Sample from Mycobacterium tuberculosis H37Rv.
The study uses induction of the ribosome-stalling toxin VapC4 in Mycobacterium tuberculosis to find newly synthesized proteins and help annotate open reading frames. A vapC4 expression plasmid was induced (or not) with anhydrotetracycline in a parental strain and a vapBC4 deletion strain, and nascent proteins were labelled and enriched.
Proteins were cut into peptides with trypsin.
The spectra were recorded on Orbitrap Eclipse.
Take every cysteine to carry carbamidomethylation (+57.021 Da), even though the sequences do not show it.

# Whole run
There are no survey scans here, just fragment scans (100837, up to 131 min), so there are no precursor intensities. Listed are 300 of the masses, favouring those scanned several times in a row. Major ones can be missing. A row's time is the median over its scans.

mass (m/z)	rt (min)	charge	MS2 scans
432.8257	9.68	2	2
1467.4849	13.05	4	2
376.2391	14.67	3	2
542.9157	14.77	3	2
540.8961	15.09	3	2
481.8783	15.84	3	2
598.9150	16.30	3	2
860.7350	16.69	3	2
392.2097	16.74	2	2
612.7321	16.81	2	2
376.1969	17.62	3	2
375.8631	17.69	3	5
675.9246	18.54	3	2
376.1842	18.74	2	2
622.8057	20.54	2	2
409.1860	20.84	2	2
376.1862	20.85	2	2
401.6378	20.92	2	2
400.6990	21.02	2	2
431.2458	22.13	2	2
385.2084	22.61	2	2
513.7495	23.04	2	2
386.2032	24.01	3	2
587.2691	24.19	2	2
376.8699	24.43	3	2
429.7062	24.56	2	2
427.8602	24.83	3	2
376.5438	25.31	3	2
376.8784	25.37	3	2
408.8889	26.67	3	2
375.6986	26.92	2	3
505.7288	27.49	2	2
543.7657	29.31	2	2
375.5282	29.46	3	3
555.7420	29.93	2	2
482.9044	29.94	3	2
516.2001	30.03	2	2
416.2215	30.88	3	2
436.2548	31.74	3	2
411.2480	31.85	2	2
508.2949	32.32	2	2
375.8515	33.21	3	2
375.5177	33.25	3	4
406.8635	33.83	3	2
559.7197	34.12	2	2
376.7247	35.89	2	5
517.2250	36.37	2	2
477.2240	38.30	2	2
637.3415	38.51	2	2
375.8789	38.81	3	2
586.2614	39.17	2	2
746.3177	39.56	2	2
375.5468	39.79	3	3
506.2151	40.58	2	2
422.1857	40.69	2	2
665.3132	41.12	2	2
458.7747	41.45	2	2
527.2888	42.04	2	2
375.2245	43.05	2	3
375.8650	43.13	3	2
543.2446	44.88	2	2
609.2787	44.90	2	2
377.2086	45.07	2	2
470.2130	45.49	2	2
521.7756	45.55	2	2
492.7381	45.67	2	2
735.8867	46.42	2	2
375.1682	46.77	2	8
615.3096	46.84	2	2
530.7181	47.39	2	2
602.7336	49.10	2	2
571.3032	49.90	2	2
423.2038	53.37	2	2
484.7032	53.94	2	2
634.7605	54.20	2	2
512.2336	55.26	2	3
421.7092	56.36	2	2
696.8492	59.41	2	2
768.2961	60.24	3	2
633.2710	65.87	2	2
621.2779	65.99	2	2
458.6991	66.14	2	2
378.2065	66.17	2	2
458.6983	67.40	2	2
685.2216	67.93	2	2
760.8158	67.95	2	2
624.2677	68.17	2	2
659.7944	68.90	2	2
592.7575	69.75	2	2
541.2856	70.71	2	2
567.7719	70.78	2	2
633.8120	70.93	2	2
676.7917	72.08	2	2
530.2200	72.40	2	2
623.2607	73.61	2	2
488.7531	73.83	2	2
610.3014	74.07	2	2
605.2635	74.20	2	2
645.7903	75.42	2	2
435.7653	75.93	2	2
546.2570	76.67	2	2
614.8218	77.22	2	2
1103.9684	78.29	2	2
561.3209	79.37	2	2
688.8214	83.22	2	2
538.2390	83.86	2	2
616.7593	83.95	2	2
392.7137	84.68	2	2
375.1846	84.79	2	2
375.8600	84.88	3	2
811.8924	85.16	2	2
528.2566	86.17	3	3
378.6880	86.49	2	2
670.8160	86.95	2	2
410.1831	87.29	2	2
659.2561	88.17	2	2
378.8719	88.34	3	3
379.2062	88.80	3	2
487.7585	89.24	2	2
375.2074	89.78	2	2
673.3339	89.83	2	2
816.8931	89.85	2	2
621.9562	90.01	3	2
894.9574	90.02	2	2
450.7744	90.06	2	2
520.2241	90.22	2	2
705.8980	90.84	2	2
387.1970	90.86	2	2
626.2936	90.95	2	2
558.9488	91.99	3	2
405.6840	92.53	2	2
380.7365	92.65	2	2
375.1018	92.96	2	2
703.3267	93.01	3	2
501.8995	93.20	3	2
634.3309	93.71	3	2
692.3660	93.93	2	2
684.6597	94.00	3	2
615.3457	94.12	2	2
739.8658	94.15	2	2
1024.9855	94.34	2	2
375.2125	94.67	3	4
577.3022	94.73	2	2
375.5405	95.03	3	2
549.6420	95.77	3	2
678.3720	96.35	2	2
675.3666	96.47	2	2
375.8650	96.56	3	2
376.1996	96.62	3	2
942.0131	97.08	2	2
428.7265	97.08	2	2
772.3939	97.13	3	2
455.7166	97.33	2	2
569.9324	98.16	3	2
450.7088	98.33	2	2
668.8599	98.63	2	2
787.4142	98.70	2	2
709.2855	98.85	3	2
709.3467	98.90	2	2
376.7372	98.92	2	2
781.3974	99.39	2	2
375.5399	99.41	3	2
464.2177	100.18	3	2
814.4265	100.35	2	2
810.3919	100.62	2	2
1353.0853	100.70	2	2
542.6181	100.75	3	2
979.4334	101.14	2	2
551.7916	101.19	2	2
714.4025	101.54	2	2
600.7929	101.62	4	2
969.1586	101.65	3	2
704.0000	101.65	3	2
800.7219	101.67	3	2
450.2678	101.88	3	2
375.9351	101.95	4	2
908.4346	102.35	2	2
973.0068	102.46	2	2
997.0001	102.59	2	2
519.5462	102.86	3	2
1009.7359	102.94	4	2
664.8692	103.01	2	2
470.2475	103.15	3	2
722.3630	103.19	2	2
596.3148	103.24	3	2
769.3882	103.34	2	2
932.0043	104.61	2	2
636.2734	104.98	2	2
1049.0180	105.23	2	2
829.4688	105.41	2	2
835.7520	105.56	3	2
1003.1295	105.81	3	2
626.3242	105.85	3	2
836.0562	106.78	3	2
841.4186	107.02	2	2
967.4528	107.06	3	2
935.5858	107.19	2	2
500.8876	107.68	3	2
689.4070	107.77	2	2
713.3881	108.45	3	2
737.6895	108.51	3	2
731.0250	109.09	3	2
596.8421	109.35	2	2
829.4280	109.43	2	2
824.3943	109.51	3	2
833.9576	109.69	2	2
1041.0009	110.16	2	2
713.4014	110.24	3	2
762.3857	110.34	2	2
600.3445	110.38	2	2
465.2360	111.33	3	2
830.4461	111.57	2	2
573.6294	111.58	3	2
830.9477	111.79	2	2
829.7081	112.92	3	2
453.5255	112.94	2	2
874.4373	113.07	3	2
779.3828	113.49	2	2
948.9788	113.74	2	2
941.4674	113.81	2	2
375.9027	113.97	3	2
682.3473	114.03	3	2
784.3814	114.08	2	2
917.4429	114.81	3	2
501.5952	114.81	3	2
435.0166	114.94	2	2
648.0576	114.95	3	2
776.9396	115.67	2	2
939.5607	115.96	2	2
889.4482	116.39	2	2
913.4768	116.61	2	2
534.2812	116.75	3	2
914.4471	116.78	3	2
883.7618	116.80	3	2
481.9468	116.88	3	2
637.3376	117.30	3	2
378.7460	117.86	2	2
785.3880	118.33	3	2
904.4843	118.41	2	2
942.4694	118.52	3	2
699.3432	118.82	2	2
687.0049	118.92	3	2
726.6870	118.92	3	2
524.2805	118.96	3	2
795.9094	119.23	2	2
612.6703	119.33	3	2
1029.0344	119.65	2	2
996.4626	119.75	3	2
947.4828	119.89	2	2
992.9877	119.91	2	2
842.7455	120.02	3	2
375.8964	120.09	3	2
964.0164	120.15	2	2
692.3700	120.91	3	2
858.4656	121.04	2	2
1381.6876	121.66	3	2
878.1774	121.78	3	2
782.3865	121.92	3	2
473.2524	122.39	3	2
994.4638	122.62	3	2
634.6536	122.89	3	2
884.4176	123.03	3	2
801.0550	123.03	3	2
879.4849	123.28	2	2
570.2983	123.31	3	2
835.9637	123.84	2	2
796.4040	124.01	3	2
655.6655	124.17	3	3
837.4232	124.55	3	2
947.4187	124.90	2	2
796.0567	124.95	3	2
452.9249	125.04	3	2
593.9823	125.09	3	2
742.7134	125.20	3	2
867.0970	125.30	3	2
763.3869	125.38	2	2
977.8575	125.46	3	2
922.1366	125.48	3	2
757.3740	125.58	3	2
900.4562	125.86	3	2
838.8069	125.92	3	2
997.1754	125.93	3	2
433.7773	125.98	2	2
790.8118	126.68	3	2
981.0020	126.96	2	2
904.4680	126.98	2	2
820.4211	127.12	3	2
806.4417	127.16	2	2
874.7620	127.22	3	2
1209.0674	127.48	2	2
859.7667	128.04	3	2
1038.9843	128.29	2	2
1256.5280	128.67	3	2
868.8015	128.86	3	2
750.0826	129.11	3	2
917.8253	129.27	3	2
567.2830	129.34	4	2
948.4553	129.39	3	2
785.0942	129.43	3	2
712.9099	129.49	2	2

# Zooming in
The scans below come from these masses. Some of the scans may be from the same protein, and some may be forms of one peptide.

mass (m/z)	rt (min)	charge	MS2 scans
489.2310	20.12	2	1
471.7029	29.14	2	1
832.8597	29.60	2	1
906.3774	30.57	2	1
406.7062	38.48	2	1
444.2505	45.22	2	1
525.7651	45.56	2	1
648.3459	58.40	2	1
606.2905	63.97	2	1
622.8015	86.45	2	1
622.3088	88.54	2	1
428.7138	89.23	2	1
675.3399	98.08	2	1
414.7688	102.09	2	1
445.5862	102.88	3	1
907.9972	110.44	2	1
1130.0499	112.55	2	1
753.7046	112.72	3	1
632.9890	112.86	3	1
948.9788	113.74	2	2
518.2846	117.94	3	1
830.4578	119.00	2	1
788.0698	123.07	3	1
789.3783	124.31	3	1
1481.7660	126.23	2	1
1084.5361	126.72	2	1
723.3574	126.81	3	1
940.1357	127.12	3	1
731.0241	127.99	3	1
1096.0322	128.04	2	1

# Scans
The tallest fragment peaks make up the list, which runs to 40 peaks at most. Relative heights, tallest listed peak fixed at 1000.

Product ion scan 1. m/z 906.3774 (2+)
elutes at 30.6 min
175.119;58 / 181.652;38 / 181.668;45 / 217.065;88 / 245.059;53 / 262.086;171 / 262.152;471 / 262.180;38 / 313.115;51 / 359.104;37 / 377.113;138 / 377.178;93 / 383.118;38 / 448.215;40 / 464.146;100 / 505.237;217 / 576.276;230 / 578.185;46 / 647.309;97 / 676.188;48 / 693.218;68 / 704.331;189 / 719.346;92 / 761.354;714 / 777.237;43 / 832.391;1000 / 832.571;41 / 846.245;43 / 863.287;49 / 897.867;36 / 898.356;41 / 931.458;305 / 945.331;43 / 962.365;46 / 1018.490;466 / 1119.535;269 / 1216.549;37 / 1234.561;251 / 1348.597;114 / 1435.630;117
Peptide call: M(+15.99)NDSNDTSVAGGAAGADSR (confident)
Protein: LexA repressor (lexA, P9WHR7)
Marked peaks: 175.119 is y(1), 245.059 is b(2)-17, 262.086 is b(2), 262.152 is y(2), 313.115 is b(3)-64, 359.104 is b(3)-18, 377.113 is b(3), 377.178 is y(3), 448.215 is y(4), 464.146 is b(4), 505.237 is y(5), 576.276 is y(6), 578.185 is b(5), 647.309 is y(7), 676.188 is b(6)-17, 693.218 is b(6), 704.331 is y(8), 761.354 is y(9), 777.237 is b(7)-17, 832.391 is y(10), 863.287 is b(8)-18, 897.867 is precursor-17^2+, 931.458 is y(11), 962.365 is b(9)-18, 1018.490 is y(12), 1119.535 is y(13), 1216.549 is y(14)-18, 1234.561 is y(14), 1348.597 is y(15), 1435.630 is y(16)

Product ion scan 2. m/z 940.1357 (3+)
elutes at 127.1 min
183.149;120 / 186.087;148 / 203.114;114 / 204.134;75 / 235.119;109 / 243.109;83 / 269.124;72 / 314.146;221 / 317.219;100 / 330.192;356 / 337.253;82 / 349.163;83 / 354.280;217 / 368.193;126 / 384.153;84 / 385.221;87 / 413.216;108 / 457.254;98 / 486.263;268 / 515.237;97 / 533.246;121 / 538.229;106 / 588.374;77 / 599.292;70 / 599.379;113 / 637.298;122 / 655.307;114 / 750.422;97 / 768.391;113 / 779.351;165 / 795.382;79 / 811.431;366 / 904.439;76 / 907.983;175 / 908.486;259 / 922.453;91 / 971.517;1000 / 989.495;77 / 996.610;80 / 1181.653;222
Peptide call: AGGQVWLM(+15.99)PHNPAFDPIPGNDATVLGK (probable)
Protein: LexA repressor (lexA, P9WHR7)
Marked peaks: 186.087 is b(3), 204.134 is y(2), 243.109 is internal GGQ, 269.124 is internal PGN, 314.146 is b(4), 317.219 is y(3), 349.163 is internal PHN, 384.153 is internal PGND, 385.221 is a(5), 413.216 is b(5), 486.263 is y(10)^2+, 588.374 is y(6), 599.292 is b(6), 971.517 is y(10), 1181.653 is y(12)

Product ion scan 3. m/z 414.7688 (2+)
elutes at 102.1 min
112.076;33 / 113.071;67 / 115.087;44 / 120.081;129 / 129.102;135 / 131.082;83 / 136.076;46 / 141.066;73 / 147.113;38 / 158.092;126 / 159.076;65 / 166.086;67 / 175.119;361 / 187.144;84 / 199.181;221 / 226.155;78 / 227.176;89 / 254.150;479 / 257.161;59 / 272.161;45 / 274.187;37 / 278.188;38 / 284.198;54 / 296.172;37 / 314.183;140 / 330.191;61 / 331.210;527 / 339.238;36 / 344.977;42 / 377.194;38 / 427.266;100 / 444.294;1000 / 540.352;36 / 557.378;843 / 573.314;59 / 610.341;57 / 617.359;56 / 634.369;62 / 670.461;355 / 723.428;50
Peptide call: GTLLLGVR (confident)
Protein: Aconitate hydratase A (acn, O53166)
Marked peaks: 131.082 is a(2), 141.066 is b(2)-18, 158.092 is y(1)-17, 159.076 is b(2), 175.119 is y(1), 199.181 is internal LL-28, 227.176 is internal LL, 254.150 is b(3)-18, 257.161 is y(2)-17, 272.161 is b(3), 274.187 is y(2), 284.198 is internal LLG, 314.183 is y(3)-17, 331.210 is y(3), 427.266 is y(4)-17, 444.294 is y(4), 540.352 is y(5)-17, 557.378 is y(5), 670.461 is y(6)

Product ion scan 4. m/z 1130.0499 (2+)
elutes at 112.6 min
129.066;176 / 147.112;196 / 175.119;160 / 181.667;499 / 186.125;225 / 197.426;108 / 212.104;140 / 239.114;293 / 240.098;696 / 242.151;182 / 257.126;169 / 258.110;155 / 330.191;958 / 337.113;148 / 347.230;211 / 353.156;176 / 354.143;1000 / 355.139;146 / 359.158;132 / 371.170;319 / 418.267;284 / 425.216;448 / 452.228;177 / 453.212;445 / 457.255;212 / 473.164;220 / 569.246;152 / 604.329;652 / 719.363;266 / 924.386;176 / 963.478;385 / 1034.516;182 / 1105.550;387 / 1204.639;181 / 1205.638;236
Peptide call: QQNVADNGDIVAAMIDGEATVK (confident)
Protein: LexA repressor (lexA, P9WHR7)
Marked peaks: 147.112 is y(1), 239.114 is b(2)-18, 240.098 is b(2)-17, 242.151 is internal VAA, 257.126 is b(2), 258.110 is internal GEA, 347.230 is y(3), 353.156 is b(3)-18, 354.143 is b(3)-17, 359.158 is internal GEAT, 371.170 is b(3), 418.267 is y(4), 452.228 is b(4)-18, 453.212 is b(4)-17, 604.329 is y(6), 719.363 is y(7), 924.386 is b(9)-18, 963.478 is y(9), 1034.516 is y(10), 1105.550 is y(11), 1204.639 is y(12), 1205.638 is y(12) iso1

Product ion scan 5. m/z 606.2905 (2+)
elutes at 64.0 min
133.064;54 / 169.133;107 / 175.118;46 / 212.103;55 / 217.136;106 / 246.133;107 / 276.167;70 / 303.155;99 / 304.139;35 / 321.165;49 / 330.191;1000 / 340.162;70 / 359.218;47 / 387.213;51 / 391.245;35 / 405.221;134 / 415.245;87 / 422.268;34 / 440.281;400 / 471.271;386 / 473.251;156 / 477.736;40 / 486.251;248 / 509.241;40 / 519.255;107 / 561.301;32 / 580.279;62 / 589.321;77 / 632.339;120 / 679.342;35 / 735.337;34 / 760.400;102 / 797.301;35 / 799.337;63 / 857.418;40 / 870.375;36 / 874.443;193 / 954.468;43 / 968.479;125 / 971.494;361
Peptide call: unassigned

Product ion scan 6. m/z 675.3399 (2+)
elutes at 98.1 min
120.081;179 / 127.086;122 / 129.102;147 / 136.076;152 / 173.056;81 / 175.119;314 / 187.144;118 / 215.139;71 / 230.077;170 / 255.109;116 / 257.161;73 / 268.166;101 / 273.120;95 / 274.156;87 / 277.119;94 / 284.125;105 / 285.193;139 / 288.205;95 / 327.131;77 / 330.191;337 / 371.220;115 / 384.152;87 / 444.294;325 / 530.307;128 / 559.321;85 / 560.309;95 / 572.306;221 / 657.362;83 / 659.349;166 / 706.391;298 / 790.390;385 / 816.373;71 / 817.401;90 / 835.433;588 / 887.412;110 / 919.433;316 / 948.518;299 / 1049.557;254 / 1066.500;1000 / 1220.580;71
Peptide call: GDGATIEFDAVVR (confident)
Protein: Aconitate hydratase A (acn, O53166)
Marked peaks: 120.081 is imm F, 173.056 is b(2), 175.119 is y(1), 230.077 is b(3), 257.161 is y(2)-17, 384.152 is b(5)-18, 444.294 is y(4), 559.321 is y(5), 706.391 is y(6), 835.433 is y(7), 948.518 is y(8), 1049.557 is y(9)

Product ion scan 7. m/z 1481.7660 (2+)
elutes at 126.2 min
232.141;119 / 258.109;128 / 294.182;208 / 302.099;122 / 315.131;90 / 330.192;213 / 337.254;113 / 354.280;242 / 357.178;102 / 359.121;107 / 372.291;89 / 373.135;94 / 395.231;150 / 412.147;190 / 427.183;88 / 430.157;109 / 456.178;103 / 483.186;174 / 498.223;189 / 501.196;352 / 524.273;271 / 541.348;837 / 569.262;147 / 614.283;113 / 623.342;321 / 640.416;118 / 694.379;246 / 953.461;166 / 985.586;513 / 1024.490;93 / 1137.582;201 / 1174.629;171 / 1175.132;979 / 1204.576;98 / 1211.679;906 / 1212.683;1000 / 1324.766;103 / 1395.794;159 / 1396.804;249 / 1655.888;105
Peptide call: GADDAALPPVTEVAGSDALPEPTFVPVLGR as its M+1 isotope (probable)
Protein: LexA repressor (lexA, P9WHR7)
Marked peaks: 232.141 is y(2), 258.109 is internal DAA, 294.182 is internal PPV, 302.099 is internal ADD, 357.178 is internal EVAG, 359.121 is b(4), 373.135 is internal ADDA, 395.231 is internal PPVT, 412.147 is b(5)-18, 430.157 is b(5), 483.186 is b(6)-18, 501.196 is b(6), 524.273 is internal PPVTE, 541.348 is y(5), 614.283 is b(7), 623.342 is internal PPVTEV, 640.416 is y(6), 985.586 is y(9), 1174.629 is y(23)^2+, 1175.132 is y(23)^2+ iso1, 1211.679 is y(11), 1212.683 is y(11) iso1, 1324.766 is y(12), 1395.794 is y(13), 1396.804 is y(13) iso1

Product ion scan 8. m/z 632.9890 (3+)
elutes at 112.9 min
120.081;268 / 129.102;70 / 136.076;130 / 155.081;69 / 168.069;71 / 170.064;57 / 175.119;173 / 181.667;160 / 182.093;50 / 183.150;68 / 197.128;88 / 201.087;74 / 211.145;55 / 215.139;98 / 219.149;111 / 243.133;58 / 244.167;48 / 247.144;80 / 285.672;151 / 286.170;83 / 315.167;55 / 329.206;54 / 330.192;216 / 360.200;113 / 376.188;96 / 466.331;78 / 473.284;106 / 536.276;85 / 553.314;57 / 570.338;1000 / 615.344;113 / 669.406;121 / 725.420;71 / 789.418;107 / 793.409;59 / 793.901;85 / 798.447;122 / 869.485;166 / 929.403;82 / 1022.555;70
Peptide call: FVEFYGEGVAEVPLANR (confident)
Protein: Aconitate hydratase A (acn, O53166)
Marked peaks: 120.081 is imm F, 136.076 is imm Y, 175.119 is y(1), 183.150 is internal PL-28, 197.128 is internal VP, 201.087 is internal AE, 211.145 is internal PL, 219.149 is a(2), 247.144 is b(2), 285.672 is y(5)^2+, 360.200 is y(3), 376.188 is b(3), 473.284 is y(4), 553.314 is y(5)-17, 570.338 is y(5), 669.406 is y(6), 798.447 is y(7), 869.485 is y(8), 929.403 is b(8)

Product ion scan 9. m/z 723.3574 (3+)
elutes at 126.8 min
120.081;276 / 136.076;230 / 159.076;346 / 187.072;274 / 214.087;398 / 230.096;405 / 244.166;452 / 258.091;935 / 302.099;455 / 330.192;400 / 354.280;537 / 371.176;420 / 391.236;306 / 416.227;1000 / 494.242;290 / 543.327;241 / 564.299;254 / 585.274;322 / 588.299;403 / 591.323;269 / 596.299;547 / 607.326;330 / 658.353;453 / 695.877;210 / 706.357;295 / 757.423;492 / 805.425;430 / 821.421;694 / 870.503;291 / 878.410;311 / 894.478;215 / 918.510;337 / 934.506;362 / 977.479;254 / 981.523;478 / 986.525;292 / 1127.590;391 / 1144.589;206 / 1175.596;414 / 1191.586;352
Peptide call: VVMQDFTGVPCIVDLATM(+15.99)R (probable)
Protein: Aconitate hydratase A (acn, O53166)
Marked peaks: 120.081 is imm F, 371.176 is internal PCI, 494.242 is y(4), 543.327 is y(5)-64, 564.299 is y(10)-64^2+, 585.274 is internal PCIVD, 596.299 is y(10)^2+, 607.326 is y(5), 658.353 is y(6)-64, 757.423 is y(7)-64, 821.421 is y(7), 870.503 is y(8)-64, 878.410 is b(8), 934.506 is y(8), 977.479 is b(9), 1127.590 is y(10)-64, 1191.586 is y(10)

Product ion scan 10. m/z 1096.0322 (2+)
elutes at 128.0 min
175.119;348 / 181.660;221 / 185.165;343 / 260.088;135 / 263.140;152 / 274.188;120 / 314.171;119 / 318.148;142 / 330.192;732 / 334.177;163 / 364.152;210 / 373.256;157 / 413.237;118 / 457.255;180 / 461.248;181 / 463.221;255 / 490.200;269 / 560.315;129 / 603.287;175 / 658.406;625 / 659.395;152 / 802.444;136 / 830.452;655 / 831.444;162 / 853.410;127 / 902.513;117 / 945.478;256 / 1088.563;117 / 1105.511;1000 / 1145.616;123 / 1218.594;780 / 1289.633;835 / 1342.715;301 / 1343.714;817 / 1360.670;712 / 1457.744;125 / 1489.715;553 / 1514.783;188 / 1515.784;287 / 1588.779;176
Peptide call: VIGDSMVEAAICDGDWVVVR (confident)
Protein: LexA repressor (lexA, P9WHR7)
Marked peaks: 175.119 is y(1), 185.165 is a(2), 260.088 is internal GDS, 274.188 is y(2), 318.148 is internal SMV, 373.256 is y(3), 603.287 is b(6), 658.406 is y(5), 830.452 is y(7), 945.478 is y(8), 1105.511 is y(9), 1218.594 is y(10), 1289.633 is y(11), 1360.670 is y(12), 1489.715 is y(13), 1588.779 is y(14)
Likely also present: VYAEIVGNPTGWVEIVASQR, 2+, precursor 1094.58. Ions: 263.140 is b(2), 334.177 is b(3), 461.248 is y(4), 463.221 is b(4), 560.315 is y(5), 802.444 is y(7), 1342.715 is y(12)

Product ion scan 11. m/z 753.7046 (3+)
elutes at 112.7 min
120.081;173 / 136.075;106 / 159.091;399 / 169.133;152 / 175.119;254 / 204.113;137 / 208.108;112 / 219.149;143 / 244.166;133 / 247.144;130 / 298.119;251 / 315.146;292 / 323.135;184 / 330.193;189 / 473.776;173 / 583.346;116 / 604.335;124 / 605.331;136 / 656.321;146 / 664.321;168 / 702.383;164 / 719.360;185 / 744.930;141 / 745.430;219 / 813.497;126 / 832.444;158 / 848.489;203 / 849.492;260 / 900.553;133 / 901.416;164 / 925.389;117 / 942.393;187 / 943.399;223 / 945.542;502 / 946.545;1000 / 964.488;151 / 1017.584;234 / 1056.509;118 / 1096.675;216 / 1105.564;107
Same neutral mass as scan 4, in a different charge state and at about the same time. The peaks in common include scan 4's y(6), y(7) and y(11).
Peptide call: QQNVADNGDIVAAMIDGEATVK (possible)
Protein: LexA repressor (lexA, P9WHR7), if the peptide is right
Marked peaks: 604.335 is y(6), 719.360 is y(7), 832.444 is y(8), 942.393 is b(9), 943.399 is b(9) iso1, 1105.564 is y(11)

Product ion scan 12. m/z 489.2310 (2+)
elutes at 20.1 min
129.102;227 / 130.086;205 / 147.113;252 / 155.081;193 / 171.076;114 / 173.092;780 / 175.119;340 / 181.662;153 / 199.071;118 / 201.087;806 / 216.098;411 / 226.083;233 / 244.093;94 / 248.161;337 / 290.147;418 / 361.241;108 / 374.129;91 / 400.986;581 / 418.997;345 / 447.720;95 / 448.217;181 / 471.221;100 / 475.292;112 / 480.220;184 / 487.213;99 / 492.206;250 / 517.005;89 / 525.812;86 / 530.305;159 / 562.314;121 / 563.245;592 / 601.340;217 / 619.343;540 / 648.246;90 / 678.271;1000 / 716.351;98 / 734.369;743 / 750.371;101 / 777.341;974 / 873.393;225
Peptide call: NEDGSNITK (confident)
Protein: Aconitate hydratase A (acn, O53166)
Marked peaks: 129.102 is y(1)-18, 130.086 is y(1)-17, 147.113 is y(1), 216.098 is a(2), 226.083 is b(2)-18, 244.093 is b(2), 248.161 is y(2), 361.241 is y(3), 374.129 is internal DGSN, 475.292 is y(4), 619.343 is y(6), 716.351 is y(7)-18, 734.369 is y(7)

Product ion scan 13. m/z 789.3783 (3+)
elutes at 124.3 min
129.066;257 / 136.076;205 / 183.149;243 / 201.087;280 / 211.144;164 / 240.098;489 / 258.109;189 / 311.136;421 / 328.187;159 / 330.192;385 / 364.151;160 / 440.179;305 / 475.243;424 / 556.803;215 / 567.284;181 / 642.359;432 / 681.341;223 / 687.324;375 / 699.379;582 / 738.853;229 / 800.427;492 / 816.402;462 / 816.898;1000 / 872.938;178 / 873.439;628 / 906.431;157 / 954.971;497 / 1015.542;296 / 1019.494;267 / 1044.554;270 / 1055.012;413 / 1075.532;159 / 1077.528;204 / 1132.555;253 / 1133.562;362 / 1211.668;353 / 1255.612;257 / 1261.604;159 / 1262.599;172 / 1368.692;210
Peptide call: unidentified

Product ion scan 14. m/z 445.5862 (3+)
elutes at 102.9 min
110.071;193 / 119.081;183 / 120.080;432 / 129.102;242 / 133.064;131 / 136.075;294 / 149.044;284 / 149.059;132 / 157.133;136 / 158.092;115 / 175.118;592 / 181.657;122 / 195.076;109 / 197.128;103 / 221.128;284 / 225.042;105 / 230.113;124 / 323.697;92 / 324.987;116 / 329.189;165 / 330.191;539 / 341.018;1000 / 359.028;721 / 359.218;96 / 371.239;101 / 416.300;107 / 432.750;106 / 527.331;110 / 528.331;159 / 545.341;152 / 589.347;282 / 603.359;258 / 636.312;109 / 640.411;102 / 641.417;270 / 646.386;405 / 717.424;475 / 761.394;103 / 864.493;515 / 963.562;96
Peptide call: TQAAVFATELKR (confident)
Protein: DNA-binding transcriptional activator DevR/DosR (devR, P9WMF9)
Marked peaks: 120.080 is imm F, 158.092 is y(1)-17, 175.118 is y(1), 230.113 is b(2), 323.697 is y(5)^2+, 359.218 is y(6)^2+, 416.300 is y(3), 432.750 is y(7)^2+, 527.331 is y(4)-18, 545.341 is y(4), 646.386 is y(5), 717.424 is y(6), 864.493 is y(7), 963.562 is y(8)

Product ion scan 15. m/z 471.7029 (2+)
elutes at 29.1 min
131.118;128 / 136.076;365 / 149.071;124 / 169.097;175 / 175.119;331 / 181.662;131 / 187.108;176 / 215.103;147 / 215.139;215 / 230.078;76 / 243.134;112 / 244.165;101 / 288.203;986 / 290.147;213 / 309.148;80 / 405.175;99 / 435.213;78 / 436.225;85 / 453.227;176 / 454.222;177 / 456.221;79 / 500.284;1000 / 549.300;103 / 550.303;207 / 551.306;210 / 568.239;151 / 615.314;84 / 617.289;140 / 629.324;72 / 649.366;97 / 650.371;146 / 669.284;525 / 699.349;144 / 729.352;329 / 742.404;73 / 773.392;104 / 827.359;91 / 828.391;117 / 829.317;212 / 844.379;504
Peptide call: LCTYDDR (confident)
Protein: Ribonuclease VapC46 (vapC46, O50411)
Marked peaks: 136.076 is imm Y, 175.119 is y(1), 290.147 is y(2), 405.175 is y(3), 568.239 is y(4), 669.284 is y(5), 829.317 is y(6)

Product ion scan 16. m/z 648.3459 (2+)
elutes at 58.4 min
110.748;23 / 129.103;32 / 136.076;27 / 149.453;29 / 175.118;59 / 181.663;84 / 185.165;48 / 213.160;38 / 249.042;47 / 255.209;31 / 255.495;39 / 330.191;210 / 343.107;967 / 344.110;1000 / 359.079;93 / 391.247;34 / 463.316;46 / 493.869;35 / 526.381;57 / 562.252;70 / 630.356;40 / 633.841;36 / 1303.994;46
Peptide call: no confident match

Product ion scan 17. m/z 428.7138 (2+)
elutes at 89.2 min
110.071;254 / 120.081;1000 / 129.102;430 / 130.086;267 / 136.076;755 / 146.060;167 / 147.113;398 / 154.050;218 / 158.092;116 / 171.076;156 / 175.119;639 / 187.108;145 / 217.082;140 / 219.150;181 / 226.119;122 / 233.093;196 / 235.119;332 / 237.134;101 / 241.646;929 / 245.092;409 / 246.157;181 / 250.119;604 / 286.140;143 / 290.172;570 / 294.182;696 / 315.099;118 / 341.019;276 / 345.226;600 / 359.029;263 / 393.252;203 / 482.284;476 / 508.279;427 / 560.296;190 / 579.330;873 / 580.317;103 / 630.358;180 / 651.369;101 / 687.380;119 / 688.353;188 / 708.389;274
Peptide call: NYADVFK (confident)
Protein: Aconitate hydratase A (acn, O53166)
Marked peaks: 120.081 is imm F, 129.102 is y(1)-18, 130.086 is y(1)-17, 136.076 is imm Y, 147.113 is y(1), 250.119 is a(2), 286.140 is internal ADV, 294.182 is y(2), 393.252 is y(3), 508.279 is y(4)

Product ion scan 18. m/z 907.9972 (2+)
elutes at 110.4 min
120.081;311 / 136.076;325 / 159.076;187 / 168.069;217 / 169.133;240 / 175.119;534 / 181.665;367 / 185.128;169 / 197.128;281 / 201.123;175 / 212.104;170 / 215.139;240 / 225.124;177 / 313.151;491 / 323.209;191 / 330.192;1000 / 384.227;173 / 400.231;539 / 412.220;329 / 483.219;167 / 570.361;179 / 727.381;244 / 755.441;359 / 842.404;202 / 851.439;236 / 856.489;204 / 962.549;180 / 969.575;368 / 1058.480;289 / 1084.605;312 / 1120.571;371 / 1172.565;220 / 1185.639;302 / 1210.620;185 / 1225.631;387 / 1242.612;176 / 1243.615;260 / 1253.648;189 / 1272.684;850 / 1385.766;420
Peptide call: TGATVISTDLTPELLQR (confident)
Protein: Uncharacterized protein Rv1405c (Rv1405c, P9WLY7)
Marked peaks: 159.076 is b(2), 175.119 is y(1), 212.104 is b(3)-18, 313.151 is b(4)-18, 412.220 is b(5)-18, 755.441 is y(6), 856.489 is y(7), 969.575 is y(8), 1084.605 is y(9), 1185.639 is y(10), 1272.684 is y(11), 1385.766 is y(12)

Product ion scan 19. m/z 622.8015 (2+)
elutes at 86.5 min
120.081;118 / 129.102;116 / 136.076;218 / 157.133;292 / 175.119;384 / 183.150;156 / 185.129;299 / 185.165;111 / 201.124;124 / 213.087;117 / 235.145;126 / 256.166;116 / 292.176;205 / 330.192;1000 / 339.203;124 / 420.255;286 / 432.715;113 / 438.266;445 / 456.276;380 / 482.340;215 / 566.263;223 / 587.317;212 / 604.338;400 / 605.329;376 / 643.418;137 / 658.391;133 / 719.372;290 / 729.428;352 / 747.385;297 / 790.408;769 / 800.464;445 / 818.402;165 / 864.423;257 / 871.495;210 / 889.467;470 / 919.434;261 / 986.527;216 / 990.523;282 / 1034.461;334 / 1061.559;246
Peptide call: LPDGN(+0.98)GIELCR (probable)
Protein: DNA-binding transcriptional activator DevR/DosR (devR, P9WMF9)
Marked peaks: 175.119 is y(1), 183.150 is a(2), 566.263 is y(10)^2+, 747.385 is y(6), 919.434 is y(8), 1034.461 is y(9)

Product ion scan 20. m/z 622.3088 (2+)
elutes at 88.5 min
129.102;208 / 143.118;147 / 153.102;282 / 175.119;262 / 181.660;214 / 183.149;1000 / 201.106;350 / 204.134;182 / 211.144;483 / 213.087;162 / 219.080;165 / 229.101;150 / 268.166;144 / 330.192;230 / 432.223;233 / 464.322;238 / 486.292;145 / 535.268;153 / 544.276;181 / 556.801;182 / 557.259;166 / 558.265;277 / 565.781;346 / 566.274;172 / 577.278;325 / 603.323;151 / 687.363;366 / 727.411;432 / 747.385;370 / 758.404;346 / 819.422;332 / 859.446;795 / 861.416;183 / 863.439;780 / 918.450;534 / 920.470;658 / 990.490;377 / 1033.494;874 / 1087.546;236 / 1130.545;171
Compared with scan 19, the neutral mass is about 0.99 Da lighter. Shared peaks include that scan's y(1) and y(6). Moved by the same mass: that scan's y(8) to 918.450, y(9) to 1033.494.
Peptide call: LPDGNGIELCR (confident)
Protein: DNA-binding transcriptional activator DevR/DosR (devR, P9WMF9)
Marked peaks: 175.119 is y(1), 183.149 is a(2), 211.144 is b(2), 557.259 is y(10)-17^2+, 577.278 is y(4), 747.385 is y(6), 861.416 is y(7), 918.450 is y(8), 1033.494 is y(9), 1130.545 is y(10)
Likely also present: GVPMTAGCVVPR, 2+, precursor 622.32. Ions: 687.363 is y(6), 758.404 is y(7), 859.446 is y(8), 990.490 is y(9), 1087.546 is y(10)

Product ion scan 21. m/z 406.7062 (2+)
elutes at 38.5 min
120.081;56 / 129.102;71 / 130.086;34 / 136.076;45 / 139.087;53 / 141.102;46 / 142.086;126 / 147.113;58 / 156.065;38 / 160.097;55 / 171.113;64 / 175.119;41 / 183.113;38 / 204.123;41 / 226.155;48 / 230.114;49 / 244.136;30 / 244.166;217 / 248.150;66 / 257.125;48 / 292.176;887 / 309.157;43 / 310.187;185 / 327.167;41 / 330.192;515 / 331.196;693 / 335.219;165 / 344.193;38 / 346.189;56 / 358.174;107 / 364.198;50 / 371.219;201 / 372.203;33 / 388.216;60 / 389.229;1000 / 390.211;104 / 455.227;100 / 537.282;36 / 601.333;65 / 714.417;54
Peptide call: AGFAYQR (probable)
Protein: Probable conserved transmembrane protein (Rv2772c, I6YA75)
Marked peaks: 120.081 is imm F, 136.076 is imm Y, 175.119 is y(1), 537.282 is y(4)

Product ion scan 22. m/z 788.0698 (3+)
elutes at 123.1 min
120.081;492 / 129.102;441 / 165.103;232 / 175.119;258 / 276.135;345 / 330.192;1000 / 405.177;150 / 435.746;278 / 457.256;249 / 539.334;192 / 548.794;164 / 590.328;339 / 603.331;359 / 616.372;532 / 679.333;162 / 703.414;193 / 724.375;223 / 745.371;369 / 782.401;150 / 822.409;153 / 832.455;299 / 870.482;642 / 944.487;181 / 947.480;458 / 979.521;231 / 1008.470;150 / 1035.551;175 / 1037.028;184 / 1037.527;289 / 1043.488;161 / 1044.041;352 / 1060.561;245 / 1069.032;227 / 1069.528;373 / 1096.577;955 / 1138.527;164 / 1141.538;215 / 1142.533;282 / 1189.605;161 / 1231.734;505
Peptide call: FQEAANKQKQELDEISTNIR (probable)
Protein: ESAT-6-like protein EsxB (esxB, P9WNK5)
Marked peaks: 120.081 is imm F, 175.119 is y(1), 276.135 is b(2), 405.177 is b(3), 590.328 is y(5), 703.414 is y(6), 782.401 is precursor-17^3+, 832.455 is y(7), 947.480 is y(8), 979.521 is y(17)^2+, 1044.041 is y(18)^2+, 1060.561 is y(9), 1189.605 is y(10)

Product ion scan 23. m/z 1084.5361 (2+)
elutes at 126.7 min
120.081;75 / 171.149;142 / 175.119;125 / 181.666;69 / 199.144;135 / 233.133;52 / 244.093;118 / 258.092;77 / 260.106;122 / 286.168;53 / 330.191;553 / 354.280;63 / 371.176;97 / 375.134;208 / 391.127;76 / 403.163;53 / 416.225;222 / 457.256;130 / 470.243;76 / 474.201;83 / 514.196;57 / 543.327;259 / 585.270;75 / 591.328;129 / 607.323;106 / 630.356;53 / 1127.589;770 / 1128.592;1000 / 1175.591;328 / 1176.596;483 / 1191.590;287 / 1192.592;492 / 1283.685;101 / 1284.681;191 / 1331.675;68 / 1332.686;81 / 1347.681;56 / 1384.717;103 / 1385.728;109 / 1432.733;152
Peptide call: VVM(+15.99)QDFTGVPCIVDLATMR (probable)
Protein: Aconitate hydratase A (acn, O53166)
Marked peaks: 120.081 is imm F, 171.149 is a(2), 175.119 is y(1), 199.144 is b(2), 591.328 is y(5), 1175.591 is y(10), 1331.675 is y(12), 1332.686 is y(12) iso1, 1432.733 is y(13)

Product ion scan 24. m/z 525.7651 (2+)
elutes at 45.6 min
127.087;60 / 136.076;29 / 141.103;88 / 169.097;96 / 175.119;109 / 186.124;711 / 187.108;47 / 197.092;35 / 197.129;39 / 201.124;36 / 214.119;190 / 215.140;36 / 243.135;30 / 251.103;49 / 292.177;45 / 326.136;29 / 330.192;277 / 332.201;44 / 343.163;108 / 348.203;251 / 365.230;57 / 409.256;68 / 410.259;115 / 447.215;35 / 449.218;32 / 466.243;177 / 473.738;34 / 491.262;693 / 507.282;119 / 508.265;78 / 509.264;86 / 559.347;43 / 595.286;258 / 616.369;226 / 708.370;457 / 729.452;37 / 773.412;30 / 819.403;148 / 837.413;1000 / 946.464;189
Peptide call: NVEIEYQR (confident)
Protein: Aconitate hydratase A (acn, O53166)
Marked peaks: 136.076 is imm Y, 175.119 is y(1), 186.124 is a(2), 197.092 is b(2)-17, 214.119 is b(2), 215.140 is internal EI-28, 243.135 is internal EI, 326.136 is b(3)-17, 343.163 is b(3), 449.218 is y(3)-17, 466.243 is y(3), 595.286 is y(4), 708.370 is y(5), 819.403 is y(6)-18, 837.413 is y(6)

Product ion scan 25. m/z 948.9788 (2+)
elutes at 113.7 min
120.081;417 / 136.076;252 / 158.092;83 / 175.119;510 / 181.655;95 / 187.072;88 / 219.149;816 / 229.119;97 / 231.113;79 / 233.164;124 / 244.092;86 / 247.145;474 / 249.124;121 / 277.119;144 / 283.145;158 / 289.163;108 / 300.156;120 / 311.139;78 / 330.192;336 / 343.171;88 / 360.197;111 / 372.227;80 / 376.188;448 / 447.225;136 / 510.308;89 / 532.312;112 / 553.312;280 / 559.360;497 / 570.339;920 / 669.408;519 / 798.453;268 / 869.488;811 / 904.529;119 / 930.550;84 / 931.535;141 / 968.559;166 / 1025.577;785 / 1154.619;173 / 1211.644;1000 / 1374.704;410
The same neutral mass as scan 8, at another charge. Shared peaks include that scan's b(2), b(3), y(1), y(3), y(5), y(6), y(7) and y(8).
Peptide call: FVEFYGEGVAEVPLANR (confident)
Protein: Aconitate hydratase A (acn, O53166)
Marked peaks: 120.081 is imm F, 136.076 is imm Y, 158.092 is y(1)-17, 175.119 is y(1), 187.072 is internal GE, 219.149 is a(2), 229.119 is internal VE, 244.092 is internal GEG, 247.145 is b(2), 249.124 is internal EF-28, 277.119 is internal EF, 283.145 is internal FY-28, 289.163 is y(2), 300.156 is internal VAE, 311.139 is internal FY, 343.171 is y(3)-17, 360.197 is y(3), 376.188 is b(3), 553.312 is y(5)-17, 570.339 is y(5), 669.408 is y(6), 798.453 is y(7), 869.488 is y(8), 968.559 is y(9), 1025.577 is y(10), 1154.619 is y(11), 1211.644 is y(12), 1374.704 is y(13)

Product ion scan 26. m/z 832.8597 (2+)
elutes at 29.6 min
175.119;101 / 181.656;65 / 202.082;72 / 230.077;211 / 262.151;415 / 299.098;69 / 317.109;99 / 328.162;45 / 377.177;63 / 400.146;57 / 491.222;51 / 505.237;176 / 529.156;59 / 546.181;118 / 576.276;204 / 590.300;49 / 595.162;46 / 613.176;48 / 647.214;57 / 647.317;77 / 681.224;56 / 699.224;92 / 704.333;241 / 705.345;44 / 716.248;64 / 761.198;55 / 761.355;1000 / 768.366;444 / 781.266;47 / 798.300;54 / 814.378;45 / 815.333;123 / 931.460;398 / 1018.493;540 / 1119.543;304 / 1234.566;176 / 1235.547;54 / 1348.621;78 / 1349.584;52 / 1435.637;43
Compared with scan 1, this peptide measures about 147.04 Da lighter. Recurring here: scan 1's y(8), y(9), y(11), y(12), y(13), y(14), y(15) and y(16). Shifted by that mass: that scan's b(3) to 230.077 (b(2) here), b(4) to 317.109 (b(3) here), b(6) to 546.181 (b(5) here).
Peptide call: NDSNDTSVAGGAAGADSR (confident)
Protein: LexA repressor (lexA, P9WHR7)
Marked peaks: 175.119 is y(1), 202.082 is a(2), 230.077 is b(2), 262.151 is y(2), 299.098 is b(3)-18, 317.109 is b(3), 377.177 is y(3), 505.237 is y(5), 529.156 is b(5)-17, 546.181 is b(5), 576.276 is y(6), 647.317 is y(7), 704.333 is y(8), 716.248 is b(7)-18, 761.355 is y(9), 814.378 is y(10)-18, 931.460 is y(11), 1018.493 is y(12), 1119.543 is y(13), 1234.566 is y(14), 1348.621 is y(15), 1435.637 is y(16)

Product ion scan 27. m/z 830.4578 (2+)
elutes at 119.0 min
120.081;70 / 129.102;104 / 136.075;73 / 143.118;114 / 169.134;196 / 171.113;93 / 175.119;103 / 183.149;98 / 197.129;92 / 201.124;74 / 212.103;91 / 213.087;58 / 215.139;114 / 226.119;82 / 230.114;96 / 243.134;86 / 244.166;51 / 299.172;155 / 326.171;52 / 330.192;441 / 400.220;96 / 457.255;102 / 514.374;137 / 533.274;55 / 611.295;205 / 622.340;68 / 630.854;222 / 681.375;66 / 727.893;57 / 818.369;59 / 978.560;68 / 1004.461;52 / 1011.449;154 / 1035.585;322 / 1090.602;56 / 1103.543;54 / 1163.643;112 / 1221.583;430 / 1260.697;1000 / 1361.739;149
Peptide call: AVQTPQGFTTDLLLR (confident)
Protein: 2-C-methyl-D-erythritol 4-phosphate cytidylyltransferase (ispD, P9WKG9)
Marked peaks: 120.081 is imm F, 143.118 is a(2), 171.113 is b(2), 175.119 is y(1), 212.103 is internal QT-18, 226.119 is internal PQ, 230.114 is internal QT, 299.172 is b(3), 400.220 is b(4), 514.374 is y(4), 622.340 is y(11)-17^2+, 630.854 is y(11)^2+, 681.375 is y(12)^2+, 978.560 is y(8), 1035.585 is y(9), 1163.643 is y(10), 1260.697 is y(11), 1361.739 is y(12)

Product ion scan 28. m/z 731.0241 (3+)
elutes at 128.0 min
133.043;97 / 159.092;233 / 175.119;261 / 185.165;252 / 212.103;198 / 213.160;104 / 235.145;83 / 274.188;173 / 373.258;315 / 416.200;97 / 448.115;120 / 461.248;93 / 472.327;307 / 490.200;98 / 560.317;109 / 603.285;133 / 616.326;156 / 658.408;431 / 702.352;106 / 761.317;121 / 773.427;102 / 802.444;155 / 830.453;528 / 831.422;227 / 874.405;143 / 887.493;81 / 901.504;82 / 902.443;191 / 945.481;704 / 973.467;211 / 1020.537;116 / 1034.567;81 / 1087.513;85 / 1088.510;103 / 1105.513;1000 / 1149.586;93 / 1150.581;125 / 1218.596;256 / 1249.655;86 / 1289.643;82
Same neutral mass as scan 10, at another charge and at about the same time. The peaks in common include that scan's y(2), y(3), y(5), y(7), y(8), y(9), y(10) and y(11).
Peptide call: VIGDSMVEAAICDGDWVVVR (confident)
Protein: LexA repressor (lexA, P9WHR7)
Marked peaks: 133.043 is imm C(cam), 159.092 is imm W, 175.119 is y(1), 185.165 is a(2), 213.160 is b(2), 274.188 is y(2), 373.258 is y(3), 416.200 is internal AAIC, 448.115 is internal CDGD, 472.327 is y(4), 603.285 is b(6), 658.408 is y(5), 702.352 is b(7), 773.427 is y(6), 830.453 is y(7), 902.443 is b(9), 945.481 is y(8), 973.467 is b(10), 1087.513 is y(9)-18, 1088.510 is y(9)-18 iso1, 1105.513 is y(9), 1218.596 is y(10), 1289.643 is y(11)

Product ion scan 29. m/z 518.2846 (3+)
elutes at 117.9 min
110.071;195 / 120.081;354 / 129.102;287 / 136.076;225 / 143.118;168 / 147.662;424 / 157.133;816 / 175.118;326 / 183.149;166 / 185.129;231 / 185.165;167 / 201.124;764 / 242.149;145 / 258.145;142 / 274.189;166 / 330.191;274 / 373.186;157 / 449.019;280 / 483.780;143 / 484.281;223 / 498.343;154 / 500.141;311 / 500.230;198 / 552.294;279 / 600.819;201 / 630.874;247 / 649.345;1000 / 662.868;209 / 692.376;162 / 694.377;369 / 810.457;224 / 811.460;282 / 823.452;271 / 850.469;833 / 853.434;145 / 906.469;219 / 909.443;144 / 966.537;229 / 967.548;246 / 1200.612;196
Peptide call: AALPPHLTAEYLEK (probable)
Protein: Diglucosylglycerate octanoyltransferase (octT, P71725)
Marked peaks: 110.071 is imm H, 129.102 is y(1)-18, 136.076 is imm Y, 258.145 is y(2)-18, 600.819 is y(10)^2+, 649.345 is y(11)^2+, 853.434 is y(7)

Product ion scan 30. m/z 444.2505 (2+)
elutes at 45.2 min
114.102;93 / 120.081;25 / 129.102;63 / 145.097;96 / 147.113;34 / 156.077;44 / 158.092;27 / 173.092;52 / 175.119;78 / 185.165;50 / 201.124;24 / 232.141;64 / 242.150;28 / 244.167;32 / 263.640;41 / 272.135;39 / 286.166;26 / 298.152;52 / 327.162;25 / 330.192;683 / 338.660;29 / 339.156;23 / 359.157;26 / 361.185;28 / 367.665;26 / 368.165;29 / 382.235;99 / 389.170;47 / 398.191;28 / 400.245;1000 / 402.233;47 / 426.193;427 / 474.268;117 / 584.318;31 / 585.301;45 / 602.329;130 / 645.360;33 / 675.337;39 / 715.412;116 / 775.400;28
Peptide call: TALQLEGR (confident)
Protein: Probable conserved transmembrane protein (Rv2772c, I6YA75)
Marked peaks: 145.097 is a(2), 158.092 is y(1)-17, 173.092 is b(2), 175.119 is y(1), 232.141 is y(2), 361.185 is y(3), 474.268 is y(4), 584.318 is y(5)-18, 585.301 is y(5)-17, 602.329 is y(5), 715.412 is y(6)

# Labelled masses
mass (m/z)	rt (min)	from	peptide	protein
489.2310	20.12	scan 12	NEDGSNITK	acn
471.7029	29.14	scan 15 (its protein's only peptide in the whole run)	LCTYDDR	vapC46 (rests on one peptide)
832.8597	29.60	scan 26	NDSNDTSVAGGAAGADSR	lexA
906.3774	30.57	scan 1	M(+15.99)NDSNDTSVAGGAAGADSR	lexA
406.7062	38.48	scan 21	AGFAYQR	Probable conserved transmembrane protein (I6YA75)
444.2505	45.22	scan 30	TALQLEGR	Probable conserved transmembrane protein (I6YA75)
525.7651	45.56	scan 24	NVEIEYQR	acn
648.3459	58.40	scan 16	unknown	-
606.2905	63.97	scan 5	unknown	-
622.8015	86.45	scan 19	LPDGN(+0.98)GIELCR	devR
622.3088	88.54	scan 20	LPDGNGIELCR	devR
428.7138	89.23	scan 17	NYADVFK	acn
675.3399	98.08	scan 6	GDGATIEFDAVVR	acn
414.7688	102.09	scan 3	GTLLLGVR	acn
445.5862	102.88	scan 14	TQAAVFATELKR	devR
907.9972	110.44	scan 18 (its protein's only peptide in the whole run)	TGATVISTDLTPELLQR	Rv1405c (rests on one peptide)
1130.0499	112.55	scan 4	QQNVADNGDIVAAMIDGEATVK	lexA
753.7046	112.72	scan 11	QQNVADNGDIVAAMIDGEATVK (uncertain)	lexA, if the peptide is right
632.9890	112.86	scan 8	FVEFYGEGVAEVPLANR	acn
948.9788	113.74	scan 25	FVEFYGEGVAEVPLANR	acn
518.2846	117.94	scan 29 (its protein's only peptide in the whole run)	AALPPHLTAEYLEK	octT (rests on one peptide)
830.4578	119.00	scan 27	AVQTPQGFTTDLLLR	ispD
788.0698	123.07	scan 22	FQEAANKQKQELDEISTNIR	esxB
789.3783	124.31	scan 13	unknown	-
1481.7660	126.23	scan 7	GADDAALPPVTEVAGSDALPEPTFVPVLGR as its M+1 isotope	lexA
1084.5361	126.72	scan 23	VVM(+15.99)QDFTGVPCIVDLATMR	acn
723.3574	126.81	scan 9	VVMQDFTGVPCIVDLATM(+15.99)R	acn
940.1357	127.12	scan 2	AGGQVWLM(+15.99)PHNPAFDPIPGNDATVLGK	lexA
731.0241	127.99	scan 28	VIGDSMVEAAICDGDWVVVR	lexA
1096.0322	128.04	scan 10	VIGDSMVEAAICDGDWVVVR	lexA

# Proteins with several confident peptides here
- Scans 1, 2, 4, 7, 10, 26 and 28: 6 peptides of LexA repressor (lexA, P9WHR7). These scans cover residues 1-19, 93-122, 156-197 and 202-228 of its 236 residues. Scan 11 may belong here too.
- Scans 3, 6, 8, 9, 12, 17, 23, 24 and 25: 7 peptides of Aconitate hydratase A (acn, O53166). These scans cover residues 50-58, 84-102, 143-150, 278-294, 654-660, 831-838 and 904-916 of its 943 residues.
- Scans 14, 19 and 20: 2 peptides of DNA-binding transcriptional activator DevR/DosR (devR, P9WMF9). These scans cover residues 57-67 and 198-209 of its 217 residues.
- Scans 21 and 30: 2 peptides of Probable conserved transmembrane protein (Rv2772c, I6YA75). These scans cover residues 65-71 and 144-151 of its 157 residues.